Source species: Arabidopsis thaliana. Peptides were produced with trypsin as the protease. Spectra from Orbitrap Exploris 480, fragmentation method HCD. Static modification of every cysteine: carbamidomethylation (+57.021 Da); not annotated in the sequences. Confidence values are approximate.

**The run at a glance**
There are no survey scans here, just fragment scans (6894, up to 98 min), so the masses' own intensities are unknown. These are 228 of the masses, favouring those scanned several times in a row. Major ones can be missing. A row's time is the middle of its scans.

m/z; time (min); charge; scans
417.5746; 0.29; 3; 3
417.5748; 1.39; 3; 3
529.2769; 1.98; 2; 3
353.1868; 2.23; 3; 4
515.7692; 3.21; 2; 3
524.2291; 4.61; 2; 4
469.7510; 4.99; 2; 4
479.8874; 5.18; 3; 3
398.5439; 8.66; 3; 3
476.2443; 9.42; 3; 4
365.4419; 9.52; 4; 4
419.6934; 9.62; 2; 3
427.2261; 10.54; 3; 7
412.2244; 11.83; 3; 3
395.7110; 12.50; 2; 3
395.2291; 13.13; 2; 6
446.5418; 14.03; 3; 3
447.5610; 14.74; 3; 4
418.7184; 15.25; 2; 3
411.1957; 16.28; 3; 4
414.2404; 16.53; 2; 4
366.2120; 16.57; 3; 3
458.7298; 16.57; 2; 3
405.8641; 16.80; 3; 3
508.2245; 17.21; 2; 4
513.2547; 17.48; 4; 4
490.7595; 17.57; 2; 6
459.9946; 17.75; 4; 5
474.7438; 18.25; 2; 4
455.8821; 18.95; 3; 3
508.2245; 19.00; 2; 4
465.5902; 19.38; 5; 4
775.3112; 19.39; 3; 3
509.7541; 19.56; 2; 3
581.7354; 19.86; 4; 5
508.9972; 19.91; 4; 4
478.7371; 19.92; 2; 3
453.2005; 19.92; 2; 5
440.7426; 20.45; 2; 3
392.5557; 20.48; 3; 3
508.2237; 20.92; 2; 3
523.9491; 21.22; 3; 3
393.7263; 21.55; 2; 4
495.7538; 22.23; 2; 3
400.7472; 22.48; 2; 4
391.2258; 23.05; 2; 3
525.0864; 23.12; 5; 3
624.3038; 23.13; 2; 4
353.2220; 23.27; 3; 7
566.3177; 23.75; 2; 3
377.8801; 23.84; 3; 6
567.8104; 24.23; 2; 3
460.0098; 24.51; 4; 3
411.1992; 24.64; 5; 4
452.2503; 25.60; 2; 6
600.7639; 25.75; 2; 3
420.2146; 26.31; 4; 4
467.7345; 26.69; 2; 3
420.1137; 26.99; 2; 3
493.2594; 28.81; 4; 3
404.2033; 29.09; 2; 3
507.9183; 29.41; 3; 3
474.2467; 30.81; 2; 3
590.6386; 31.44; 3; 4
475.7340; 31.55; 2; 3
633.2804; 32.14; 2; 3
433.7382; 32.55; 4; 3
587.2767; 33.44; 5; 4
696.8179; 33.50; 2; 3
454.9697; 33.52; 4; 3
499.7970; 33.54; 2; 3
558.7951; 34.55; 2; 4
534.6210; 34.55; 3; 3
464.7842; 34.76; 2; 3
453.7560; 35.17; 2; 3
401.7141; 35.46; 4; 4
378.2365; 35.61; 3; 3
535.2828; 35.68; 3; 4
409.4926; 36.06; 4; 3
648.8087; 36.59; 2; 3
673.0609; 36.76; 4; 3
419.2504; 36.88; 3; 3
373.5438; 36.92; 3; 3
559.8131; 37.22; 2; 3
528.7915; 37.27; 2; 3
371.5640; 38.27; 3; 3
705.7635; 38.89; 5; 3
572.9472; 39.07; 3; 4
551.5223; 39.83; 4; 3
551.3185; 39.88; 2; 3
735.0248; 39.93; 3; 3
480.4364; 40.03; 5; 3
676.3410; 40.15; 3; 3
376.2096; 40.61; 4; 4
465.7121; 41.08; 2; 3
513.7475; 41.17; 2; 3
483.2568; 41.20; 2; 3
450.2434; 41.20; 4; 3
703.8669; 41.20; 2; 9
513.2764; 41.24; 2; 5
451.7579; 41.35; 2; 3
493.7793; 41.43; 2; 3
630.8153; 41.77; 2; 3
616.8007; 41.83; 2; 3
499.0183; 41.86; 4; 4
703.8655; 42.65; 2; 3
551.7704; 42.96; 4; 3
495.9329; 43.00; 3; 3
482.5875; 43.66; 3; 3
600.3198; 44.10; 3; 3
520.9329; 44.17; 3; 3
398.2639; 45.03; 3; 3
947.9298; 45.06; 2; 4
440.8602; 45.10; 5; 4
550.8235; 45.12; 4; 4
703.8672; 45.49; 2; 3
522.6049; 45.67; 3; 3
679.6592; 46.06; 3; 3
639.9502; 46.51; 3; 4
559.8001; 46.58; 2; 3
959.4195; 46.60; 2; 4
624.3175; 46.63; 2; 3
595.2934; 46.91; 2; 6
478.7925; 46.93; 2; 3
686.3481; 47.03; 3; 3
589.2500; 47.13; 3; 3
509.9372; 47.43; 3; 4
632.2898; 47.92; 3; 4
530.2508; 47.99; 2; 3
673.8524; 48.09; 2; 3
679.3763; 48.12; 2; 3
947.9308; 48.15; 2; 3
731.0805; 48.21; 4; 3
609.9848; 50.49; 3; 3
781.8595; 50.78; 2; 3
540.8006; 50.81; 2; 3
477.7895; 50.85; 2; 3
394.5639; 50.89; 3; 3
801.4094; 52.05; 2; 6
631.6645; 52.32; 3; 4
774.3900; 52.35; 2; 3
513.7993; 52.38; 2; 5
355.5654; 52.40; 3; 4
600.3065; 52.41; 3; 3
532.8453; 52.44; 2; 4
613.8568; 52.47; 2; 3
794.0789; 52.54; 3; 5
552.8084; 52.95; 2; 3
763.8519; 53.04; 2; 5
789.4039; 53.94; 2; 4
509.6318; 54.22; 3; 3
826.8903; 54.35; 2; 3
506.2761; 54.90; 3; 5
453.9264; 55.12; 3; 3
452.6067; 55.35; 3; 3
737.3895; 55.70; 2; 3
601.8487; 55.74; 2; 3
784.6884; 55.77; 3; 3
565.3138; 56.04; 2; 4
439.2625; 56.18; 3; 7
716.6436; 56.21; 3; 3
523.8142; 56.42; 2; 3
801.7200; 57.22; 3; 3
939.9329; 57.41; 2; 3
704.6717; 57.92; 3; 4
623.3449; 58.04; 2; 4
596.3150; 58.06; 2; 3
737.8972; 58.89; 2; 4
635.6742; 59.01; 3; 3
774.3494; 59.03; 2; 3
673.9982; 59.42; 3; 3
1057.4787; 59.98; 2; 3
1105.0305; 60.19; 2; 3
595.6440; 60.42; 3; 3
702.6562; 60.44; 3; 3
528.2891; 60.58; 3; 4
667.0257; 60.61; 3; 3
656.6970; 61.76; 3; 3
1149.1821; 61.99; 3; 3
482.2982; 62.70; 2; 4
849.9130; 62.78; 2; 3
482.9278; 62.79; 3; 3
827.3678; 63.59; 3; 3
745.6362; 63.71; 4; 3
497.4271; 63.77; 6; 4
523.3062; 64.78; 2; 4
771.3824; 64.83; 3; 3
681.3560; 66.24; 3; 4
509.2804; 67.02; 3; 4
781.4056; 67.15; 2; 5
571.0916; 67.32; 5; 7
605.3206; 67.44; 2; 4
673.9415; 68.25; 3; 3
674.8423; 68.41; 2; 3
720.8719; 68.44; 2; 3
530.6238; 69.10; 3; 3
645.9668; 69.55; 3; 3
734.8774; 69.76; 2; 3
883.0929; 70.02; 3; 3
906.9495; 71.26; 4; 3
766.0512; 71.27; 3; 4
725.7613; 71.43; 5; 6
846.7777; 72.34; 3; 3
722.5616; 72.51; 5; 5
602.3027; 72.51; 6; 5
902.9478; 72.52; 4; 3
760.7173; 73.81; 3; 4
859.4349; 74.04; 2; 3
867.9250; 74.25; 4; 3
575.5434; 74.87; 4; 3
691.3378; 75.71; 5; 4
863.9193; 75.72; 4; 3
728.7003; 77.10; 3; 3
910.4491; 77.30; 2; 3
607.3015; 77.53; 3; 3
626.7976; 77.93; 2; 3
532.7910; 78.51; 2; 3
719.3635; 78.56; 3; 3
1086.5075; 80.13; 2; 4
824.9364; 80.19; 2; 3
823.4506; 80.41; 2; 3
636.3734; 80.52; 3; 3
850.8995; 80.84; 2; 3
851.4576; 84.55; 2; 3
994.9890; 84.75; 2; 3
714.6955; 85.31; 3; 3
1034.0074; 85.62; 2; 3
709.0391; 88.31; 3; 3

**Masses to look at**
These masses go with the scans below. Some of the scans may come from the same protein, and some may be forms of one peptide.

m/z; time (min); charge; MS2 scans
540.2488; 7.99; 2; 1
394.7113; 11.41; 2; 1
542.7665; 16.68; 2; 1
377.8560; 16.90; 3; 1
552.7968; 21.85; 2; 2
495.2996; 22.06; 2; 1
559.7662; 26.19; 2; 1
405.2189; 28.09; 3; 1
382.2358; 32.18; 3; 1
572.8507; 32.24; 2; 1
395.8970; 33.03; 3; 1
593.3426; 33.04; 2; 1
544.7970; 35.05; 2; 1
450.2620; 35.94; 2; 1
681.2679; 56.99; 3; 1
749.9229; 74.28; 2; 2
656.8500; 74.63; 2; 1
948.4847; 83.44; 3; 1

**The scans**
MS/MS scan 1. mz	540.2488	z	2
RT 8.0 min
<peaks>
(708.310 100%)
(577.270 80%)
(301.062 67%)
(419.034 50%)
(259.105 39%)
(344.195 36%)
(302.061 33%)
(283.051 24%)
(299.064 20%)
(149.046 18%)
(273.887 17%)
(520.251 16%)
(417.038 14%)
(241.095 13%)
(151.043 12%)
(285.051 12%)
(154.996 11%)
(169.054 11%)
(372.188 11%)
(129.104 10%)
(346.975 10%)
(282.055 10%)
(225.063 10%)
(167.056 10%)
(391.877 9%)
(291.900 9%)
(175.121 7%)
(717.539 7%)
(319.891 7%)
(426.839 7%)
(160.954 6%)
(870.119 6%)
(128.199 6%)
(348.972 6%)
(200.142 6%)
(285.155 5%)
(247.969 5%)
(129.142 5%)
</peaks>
Ranked matches:
#1 SGGGIMGGGGSSR 90%
Protein: Putative casein kinase II subunit beta-4 (CKB4, O80507)
Assignments: 175.121 y1; 241.095 b4-H2O; 259.105 b4; 285.155 internal GGGI; 344.195 a5; 372.188 b5; 520.251 y6; 577.270 y7; 708.310 y8

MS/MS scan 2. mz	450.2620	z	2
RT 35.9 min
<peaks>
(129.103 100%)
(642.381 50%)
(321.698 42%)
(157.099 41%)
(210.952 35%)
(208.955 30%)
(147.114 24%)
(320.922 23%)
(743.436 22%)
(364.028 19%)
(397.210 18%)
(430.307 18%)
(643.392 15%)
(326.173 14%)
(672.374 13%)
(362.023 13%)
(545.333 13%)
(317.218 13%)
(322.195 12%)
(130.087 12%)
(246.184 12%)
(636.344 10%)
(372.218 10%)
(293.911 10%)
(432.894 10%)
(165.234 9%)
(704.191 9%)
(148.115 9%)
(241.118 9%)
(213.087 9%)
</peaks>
Ranked matches:
#1 GVTPDIAVK 99%
Protein: Small ribosomal subunit protein uS7cz/uS7cy (rps7-A, P61841)
Assignments: 129.103 a2; 130.087 y1-NH3; 147.114 y1; 157.099 b2; 213.087 internal PD; 246.184 y2; 317.218 y3; 321.698 y6^2+; 326.173 internal PDI; 372.218 y7^2+; 397.210 internal PDIA; 430.307 y4; 545.333 y5; 636.344 b7-H2O; 642.381 y6; 743.436 y7

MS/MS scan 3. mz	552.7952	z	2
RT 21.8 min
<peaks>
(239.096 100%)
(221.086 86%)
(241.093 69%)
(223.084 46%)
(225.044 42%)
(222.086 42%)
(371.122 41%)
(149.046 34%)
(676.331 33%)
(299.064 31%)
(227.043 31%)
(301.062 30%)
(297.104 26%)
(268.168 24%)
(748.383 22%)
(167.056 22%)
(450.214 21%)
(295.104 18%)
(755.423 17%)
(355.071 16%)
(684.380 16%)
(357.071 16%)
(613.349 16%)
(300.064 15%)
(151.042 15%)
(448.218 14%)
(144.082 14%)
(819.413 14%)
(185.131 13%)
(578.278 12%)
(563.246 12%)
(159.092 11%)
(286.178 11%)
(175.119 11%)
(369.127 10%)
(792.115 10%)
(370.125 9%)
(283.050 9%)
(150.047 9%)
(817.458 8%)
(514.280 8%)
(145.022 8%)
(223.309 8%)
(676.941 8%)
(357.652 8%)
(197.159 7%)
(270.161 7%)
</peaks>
Ranked matches:
#1 ATLAAVQQM[Oxidation]R 90%
Protein: Small ribosomal subunit protein uS5c (rps5, P93014)
Assignments: 175.119 y1; 268.168 b3-H2O; 286.178 b3; 450.214 y3; 578.278 y4; 613.349 y5-CH4SO; 684.380 y6-CH4SO; 748.383 y6; 755.423 y7-CH4SO; 819.413 y7

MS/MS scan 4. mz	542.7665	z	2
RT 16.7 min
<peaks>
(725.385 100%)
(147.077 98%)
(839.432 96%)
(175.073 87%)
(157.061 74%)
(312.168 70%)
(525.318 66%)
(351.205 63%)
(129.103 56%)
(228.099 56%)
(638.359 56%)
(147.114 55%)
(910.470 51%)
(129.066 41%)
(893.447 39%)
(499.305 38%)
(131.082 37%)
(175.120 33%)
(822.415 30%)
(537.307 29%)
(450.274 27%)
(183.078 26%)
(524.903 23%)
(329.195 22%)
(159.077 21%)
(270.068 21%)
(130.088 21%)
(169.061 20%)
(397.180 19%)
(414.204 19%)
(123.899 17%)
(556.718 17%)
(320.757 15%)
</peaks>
Ranked matches:
#1 SSANSTSVGFK 99%
Protein: Probable ubiquitin-conjugating enzyme E2 23 (UBC23, Q9ZVX1)
Assignments: 129.103 y1-H2O; 130.088 y1-NH3; 131.082 internal SA-CO; 147.077 a2; 147.114 y1; 157.061 b2-H2O; 159.077 internal SA; 175.073 b2; 228.099 b3-H2O; 351.205 y3; 450.274 y4; 537.307 y5; 638.359 y6; 725.385 y7; 839.432 y8; 893.447 y9-NH3; 910.470 y9

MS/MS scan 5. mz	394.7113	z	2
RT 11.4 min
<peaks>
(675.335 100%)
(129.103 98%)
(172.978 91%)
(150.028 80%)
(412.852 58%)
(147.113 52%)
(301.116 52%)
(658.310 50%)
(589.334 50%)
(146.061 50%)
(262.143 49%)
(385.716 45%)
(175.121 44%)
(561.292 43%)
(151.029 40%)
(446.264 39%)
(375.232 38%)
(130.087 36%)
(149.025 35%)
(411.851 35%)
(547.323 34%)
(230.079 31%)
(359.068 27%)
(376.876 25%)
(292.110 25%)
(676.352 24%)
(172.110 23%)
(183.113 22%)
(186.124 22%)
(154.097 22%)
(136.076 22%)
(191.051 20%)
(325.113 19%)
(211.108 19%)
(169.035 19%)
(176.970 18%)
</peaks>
Ranked matches:
#1 INDALDK 98%
Protein: Putative casein kinase II subunit beta-4 (CKB4, O80507)
Assignments: 129.103 y1-H2O; 130.087 y1-NH3; 147.113 y1; 211.108 b2-NH3; 262.143 y2; 301.116 internal NDA; 446.264 y4; 561.292 y5; 658.310 y6-NH3; 675.335 y6

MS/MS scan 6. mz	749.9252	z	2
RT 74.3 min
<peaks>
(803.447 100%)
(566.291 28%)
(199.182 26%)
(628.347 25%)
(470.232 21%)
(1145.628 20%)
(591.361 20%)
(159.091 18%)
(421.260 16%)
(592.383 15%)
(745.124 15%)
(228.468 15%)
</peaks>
Ranked matches:
#1 ILQNNLPDGIFVR 90%
Protein: Probable ubiquitin-conjugating enzyme E2 23 (UBC23, Q9ZVX1)
Assignments: 199.182 a2; 421.260 y3; 470.232 internal LQNN; 566.291 b5-NH3; 591.361 y5; 803.447 y7

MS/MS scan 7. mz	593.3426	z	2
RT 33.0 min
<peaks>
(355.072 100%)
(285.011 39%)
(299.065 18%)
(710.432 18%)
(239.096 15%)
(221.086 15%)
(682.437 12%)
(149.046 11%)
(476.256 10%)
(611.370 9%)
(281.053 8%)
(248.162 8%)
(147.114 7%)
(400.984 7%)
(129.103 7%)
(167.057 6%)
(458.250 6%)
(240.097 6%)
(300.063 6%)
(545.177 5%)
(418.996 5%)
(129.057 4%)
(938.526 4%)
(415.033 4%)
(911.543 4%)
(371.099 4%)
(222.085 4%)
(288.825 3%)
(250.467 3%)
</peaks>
Ranked matches:
#1 RNIVQVPMTK 90%
Protein: Small ribosomal subunit protein uS5c (rps5, P93014)
Assignments: 129.103 y1-H2O; 147.114 y1; 248.162 y2; 458.250 y4-H2O; 476.256 y4; 611.370 b5; 682.437 a6; 710.432 b6; 938.526 b8

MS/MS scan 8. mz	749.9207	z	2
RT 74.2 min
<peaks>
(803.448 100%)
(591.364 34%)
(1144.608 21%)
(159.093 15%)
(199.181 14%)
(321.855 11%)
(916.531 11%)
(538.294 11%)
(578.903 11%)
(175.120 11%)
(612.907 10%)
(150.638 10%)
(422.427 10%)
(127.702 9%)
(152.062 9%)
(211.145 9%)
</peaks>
Ranked matches:
#1 ILQNNLPDGIFVR 90%
Protein: Probable ubiquitin-conjugating enzyme E2 23 (UBC23, Q9ZVX1)
Assignments: 175.120 y1; 199.181 a2; 211.145 internal LP; 591.364 y5; 803.448 y7; 916.531 y8; 1144.608 y10

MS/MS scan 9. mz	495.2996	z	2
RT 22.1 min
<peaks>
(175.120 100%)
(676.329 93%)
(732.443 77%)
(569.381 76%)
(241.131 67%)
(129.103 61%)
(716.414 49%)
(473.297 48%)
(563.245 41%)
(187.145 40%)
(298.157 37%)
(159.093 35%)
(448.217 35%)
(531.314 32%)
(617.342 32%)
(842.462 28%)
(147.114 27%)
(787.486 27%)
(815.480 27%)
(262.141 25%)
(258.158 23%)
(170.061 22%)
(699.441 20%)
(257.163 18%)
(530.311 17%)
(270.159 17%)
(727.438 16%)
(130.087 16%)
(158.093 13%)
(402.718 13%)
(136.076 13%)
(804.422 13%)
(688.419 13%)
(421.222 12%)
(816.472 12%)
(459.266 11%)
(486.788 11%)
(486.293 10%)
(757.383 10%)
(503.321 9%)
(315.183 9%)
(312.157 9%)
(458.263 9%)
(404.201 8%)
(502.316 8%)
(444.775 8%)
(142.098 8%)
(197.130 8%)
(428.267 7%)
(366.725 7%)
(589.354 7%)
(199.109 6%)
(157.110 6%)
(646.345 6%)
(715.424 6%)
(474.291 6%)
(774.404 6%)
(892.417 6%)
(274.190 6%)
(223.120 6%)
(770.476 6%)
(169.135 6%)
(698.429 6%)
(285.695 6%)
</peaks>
Ranked matches:
#1 TRYPVVVR 99%
Protein: Photosystem I reaction center subunit IV A, chloroplastic (PSAE1, Q9S831) (or a close relative)
Assignments: 136.076 imm(Y); 157.110 y1-H2O; 158.093 y1-NH3; 175.120 y1; 241.131 b2-NH3; 257.163 y2-NH3; 258.158 b2; 274.190 y2; 366.725 y6^2+; 404.201 b3-NH3; 421.222 b3; 444.775 y7^2+; 459.266 internal YPVV; 486.293 prec-H2O^2+; 486.788 prec-NH3^2+; 569.381 y5; 617.342 b5; 688.419 a6; 715.424 y6-NH3; 716.414 b6; 732.443 y6; 787.486 a7; 815.480 b7
Another precursor seems to contribute: WKIDGSER, charge 2, m/z 495.75; its peaks: 315.183 b2; 428.267 b3; 448.217 y4; 563.245 y5; 676.329 y6; 804.422 y7

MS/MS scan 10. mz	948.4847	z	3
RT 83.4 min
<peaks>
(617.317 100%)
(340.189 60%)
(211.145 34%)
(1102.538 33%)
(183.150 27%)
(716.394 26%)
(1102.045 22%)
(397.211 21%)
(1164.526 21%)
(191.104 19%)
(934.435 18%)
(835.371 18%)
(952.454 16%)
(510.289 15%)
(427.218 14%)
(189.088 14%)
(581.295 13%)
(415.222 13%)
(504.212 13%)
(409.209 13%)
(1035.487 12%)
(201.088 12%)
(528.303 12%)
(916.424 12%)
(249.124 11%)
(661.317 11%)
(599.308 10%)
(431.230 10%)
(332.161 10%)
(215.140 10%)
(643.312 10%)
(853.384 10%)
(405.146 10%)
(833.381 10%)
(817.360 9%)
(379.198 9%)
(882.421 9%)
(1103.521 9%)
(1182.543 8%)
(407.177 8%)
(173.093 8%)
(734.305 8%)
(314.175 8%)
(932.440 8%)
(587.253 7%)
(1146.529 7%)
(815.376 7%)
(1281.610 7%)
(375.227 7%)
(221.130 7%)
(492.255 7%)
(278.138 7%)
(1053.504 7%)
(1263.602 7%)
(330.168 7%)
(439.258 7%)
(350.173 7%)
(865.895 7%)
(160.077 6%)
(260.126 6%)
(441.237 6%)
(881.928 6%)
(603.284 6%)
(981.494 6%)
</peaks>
Ranked matches:
#1 EAITLIPIETPGDHEFVSEQYVVEK 90%
Protein: Probable ubiquitin-conjugating enzyme E2 23 (UBC23, Q9ZVX1)
Assignments: 173.093 a2; 201.088 b2; 314.175 b3; 375.227 y3; 397.211 b4-H2O; 415.222 b4; 510.289 b5-H2O; 528.303 b5; 833.381 y14^2+; 881.928 y15^2+; 932.440 y16^2+; 981.494 y8; 1053.504 y18^2+; 1102.045 y19^2+; 1102.538 y19^2+ M+1

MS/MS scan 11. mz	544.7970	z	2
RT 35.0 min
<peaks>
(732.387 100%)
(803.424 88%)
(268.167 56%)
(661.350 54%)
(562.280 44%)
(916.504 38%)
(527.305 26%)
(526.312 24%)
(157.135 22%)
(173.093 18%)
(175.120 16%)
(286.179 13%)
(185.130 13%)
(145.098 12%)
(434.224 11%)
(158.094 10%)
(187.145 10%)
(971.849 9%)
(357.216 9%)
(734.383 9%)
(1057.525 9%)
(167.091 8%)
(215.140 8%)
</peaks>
Against scan 3, the neutral mass is about 16.00 Da lighter. Recurring here: scan 3's b3 and y1. Moved by the same mass: that scan's y3 to 434.224, y4 to 562.280, y6 to 732.387, y7 to 803.424.
Ranked matches:
#1 ATLAAVQQMR 99%
Protein: Small ribosomal subunit protein uS5c (rps5, P93014)
Assignments: 145.098 a2; 157.135 internal LA-CO; 158.094 y1-NH3; 173.093 b2; 175.120 y1; 185.130 internal LA; 187.145 internal TL-CO; 215.140 internal TL; 268.167 b3-H2O; 286.179 b3; 357.216 b4; 434.224 y3; 562.280 y4; 661.350 y5; 732.387 y6; 803.424 y7; 916.504 y8

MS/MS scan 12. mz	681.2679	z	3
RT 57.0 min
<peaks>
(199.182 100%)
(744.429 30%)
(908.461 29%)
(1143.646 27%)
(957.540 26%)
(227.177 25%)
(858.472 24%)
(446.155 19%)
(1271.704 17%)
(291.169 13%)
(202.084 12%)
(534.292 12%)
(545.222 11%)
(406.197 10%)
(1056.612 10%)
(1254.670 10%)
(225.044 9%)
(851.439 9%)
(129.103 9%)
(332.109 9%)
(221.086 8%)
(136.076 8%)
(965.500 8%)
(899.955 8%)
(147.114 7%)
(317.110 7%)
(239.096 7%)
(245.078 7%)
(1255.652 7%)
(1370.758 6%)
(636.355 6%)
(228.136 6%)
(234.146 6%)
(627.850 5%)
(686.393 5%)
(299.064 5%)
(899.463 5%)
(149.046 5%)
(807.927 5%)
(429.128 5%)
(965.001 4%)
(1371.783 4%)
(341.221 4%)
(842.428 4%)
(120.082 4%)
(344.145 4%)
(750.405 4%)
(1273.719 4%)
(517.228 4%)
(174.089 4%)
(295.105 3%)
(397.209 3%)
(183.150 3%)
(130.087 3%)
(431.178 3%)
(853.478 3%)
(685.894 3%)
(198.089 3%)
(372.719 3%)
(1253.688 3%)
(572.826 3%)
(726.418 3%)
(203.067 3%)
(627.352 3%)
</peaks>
Ranked matches: none found
Part of the spectrum fits: IINSDEVQSVVNPIKDGSK, charge 3, m/z 681.36; its peaks: 147.114 y1; 227.177 b2; 234.146 y2; 291.169 y3; 341.221 b3; 534.292 y5; 744.429 y7; 858.472 y8; 957.540 y9; 1056.612 y10; 1271.704 y12; 1370.758 y13

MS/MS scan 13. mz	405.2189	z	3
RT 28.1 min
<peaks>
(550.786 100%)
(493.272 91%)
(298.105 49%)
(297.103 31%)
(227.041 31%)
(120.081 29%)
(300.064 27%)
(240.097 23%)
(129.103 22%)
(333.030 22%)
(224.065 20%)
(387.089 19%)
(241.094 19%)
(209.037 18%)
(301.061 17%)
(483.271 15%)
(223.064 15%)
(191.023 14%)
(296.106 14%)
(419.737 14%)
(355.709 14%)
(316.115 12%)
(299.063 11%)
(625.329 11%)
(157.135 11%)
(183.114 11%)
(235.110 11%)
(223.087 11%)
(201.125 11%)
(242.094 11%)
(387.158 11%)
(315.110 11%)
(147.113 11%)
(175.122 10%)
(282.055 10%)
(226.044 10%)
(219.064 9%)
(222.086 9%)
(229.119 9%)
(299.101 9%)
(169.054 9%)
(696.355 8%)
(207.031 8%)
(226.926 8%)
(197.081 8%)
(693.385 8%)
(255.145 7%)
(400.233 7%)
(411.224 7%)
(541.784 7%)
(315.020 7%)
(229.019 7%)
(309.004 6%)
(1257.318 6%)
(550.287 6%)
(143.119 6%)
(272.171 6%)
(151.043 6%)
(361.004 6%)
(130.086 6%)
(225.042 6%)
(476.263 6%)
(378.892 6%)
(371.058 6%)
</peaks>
Ranked matches:
#1 LDFQARPNPR 99%
Protein: Dolichyl-diphosphooligosaccharide--protein glycosyltransferase subunit 1A (OST1A, Q9SFX3)
Assignments: 120.081 imm(F); 175.122 y1; 201.125 a2; 229.119 b2; 255.145 y2-NH3; 272.171 y2; 355.709 y6^2+; 411.224 y7-NH3^2+; 419.737 y7^2+; 483.271 y4; 493.272 y8^2+; 541.784 y9-H2O^2+; 550.786 y9^2+; 693.385 y6-NH3

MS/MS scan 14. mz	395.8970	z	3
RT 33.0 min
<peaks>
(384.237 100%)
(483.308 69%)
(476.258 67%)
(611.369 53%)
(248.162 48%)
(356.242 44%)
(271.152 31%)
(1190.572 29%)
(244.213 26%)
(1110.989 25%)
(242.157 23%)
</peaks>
The same neutral mass as scan 7, in a different charge state and at about the same time. Shared peaks include that scan's b5, y2 and y4.
Ranked matches:
#1 RNIVQVPMTK 99%
Protein: Small ribosomal subunit protein uS5c (rps5, P93014)
Assignments: 242.157 b4^2+; 248.162 y2; 271.152 b2; 356.242 a3; 384.237 b3; 476.258 y4; 483.308 b4; 611.369 b5

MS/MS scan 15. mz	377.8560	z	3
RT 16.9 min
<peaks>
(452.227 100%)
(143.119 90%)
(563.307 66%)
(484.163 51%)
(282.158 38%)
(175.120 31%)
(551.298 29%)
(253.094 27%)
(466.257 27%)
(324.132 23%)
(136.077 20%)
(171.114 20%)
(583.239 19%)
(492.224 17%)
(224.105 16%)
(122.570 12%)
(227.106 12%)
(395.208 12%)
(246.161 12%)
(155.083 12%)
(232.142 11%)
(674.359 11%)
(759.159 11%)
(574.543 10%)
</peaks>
Ranked matches:
#1 GLDGPEPPHGR 99%
Protein: RNA-binding protein-like protein (At4g28990, F4JM55)
Assignments: 143.119 a2; 155.083 internal GP; 171.114 b2; 175.120 y1; 227.106 internal PE; 232.142 y2; 282.158 y5^2+; 395.208 y7^2+; 466.257 y4; 563.307 y5

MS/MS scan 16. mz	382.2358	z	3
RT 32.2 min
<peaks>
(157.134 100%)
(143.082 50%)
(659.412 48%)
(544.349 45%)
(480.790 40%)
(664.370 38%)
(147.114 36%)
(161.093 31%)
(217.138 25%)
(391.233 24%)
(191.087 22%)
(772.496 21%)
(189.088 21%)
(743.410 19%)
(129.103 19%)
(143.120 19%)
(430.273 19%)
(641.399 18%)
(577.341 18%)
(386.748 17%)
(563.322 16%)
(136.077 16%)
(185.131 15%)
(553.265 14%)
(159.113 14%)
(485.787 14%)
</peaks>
Ranked matches:
#1 ALTSLALKEAK 99%
Protein: Large ribosomal subunit protein bL12cz (RPL12A, P36210) (or a close relative)
Assignments: 129.103 y1-H2O; 147.114 y1; 157.134 a2; 161.093 internal TS-CO; 185.131 b2; 189.088 internal TS; 386.748 y7^2+; 430.273 y8^2+; 480.790 y9^2+; 641.399 y6-H2O; 659.412 y6; 772.496 y7

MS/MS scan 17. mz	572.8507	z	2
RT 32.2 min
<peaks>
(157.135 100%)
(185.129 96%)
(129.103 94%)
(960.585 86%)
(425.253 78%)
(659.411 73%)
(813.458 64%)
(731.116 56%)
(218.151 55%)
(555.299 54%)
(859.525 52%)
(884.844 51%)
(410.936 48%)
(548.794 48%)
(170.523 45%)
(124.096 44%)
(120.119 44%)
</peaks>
Ranked matches:
#1 ALTSLALKEAK 90%
Protein: Large ribosomal subunit protein bL12cz (RPL12A, P36210) (or a close relative)
Assignments: 129.103 y1-H2O; 157.135 a2; 185.129 b2; 218.151 y2; 659.411 y6; 859.525 y8; 960.585 y9

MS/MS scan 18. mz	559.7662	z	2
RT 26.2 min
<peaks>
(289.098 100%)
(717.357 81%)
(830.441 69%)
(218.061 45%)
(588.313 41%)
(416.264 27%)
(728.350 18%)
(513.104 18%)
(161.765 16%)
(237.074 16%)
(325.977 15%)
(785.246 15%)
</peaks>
Ranked matches:
#1 CGALEGDQIR 99%
Protein: Probable ubiquitin-conjugating enzyme E2 23 (UBC23, Q9ZVX1)
Assignments: 218.061 b2; 289.098 b3; 416.264 y3; 588.313 y5; 717.357 y6; 830.441 y7

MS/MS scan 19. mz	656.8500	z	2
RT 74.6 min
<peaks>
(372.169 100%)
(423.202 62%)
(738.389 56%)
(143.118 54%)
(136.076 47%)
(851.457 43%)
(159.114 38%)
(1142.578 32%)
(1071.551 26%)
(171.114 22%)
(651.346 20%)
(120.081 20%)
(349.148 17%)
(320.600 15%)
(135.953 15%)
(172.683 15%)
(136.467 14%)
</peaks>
Ranked matches:
#1 GIAGYLSEYALR 90%
Protein: Calmodulin-binding transcription activator 3 (CAMTA3, Q8GSA7)
Assignments: 136.076 imm(Y); 143.118 a2; 171.114 b2; 651.346 y5; 738.389 y6; 851.457 y7; 1071.551 y9; 1142.578 y10

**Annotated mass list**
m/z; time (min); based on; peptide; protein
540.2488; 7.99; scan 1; SGGGIMGGGGSSR; CKB4
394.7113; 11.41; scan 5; INDALDK; CKB4
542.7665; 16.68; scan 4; SSANSTSVGFK; UBC23
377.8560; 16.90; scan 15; GLDGPEPPHGR; RNA-binding protein-like protein (F4JM55)
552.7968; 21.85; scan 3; ATLAAVQQM[Oxidation]R; rps5
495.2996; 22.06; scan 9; TRYPVVVR; PSAE1 (or a close relative)
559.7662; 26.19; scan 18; CGALEGDQIR; UBC23
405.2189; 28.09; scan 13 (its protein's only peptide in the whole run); LDFQARPNPR; OST1A (rests on one peptide)
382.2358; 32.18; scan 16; ALTSLALKEAK; RPL12A (or a close relative)
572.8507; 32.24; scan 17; ALTSLALKEAK; RPL12A (or a close relative)
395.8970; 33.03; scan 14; RNIVQVPMTK; rps5
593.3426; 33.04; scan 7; RNIVQVPMTK; rps5
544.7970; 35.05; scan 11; ATLAAVQQMR; rps5
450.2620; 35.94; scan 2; GVTPDIAVK; rps7-A
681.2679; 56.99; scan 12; unassigned; -
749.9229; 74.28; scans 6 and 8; ILQNNLPDGIFVR; UBC23
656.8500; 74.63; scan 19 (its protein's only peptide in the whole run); GIAGYLSEYALR; CAMTA3 (rests on one peptide)
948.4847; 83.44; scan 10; EAITLIPIETPGDHEFVSEQYVVEK; UBC23

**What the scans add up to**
- Scans 1 and 5: 2 peptides of Putative casein kinase II subunit beta-4 (CKB4, O80507). These scans cover residues 6-18 and 31-37 of its 283 residues.
- Scans 3, 7, 11 and 14: 2 peptides of Small ribosomal subunit protein uS5c (rps5, P93014). These scans cover residues 205-214 and 276-285 of its 303 residues.
- Scans 4, 6, 8, 10 and 18: 4 peptides of Probable ubiquitin-conjugating enzyme E2 23 (UBC23, Q9ZVX1). These scans cover residues 113-122, 472-496, 861-873 and 1062-1072 of its 1102 residues.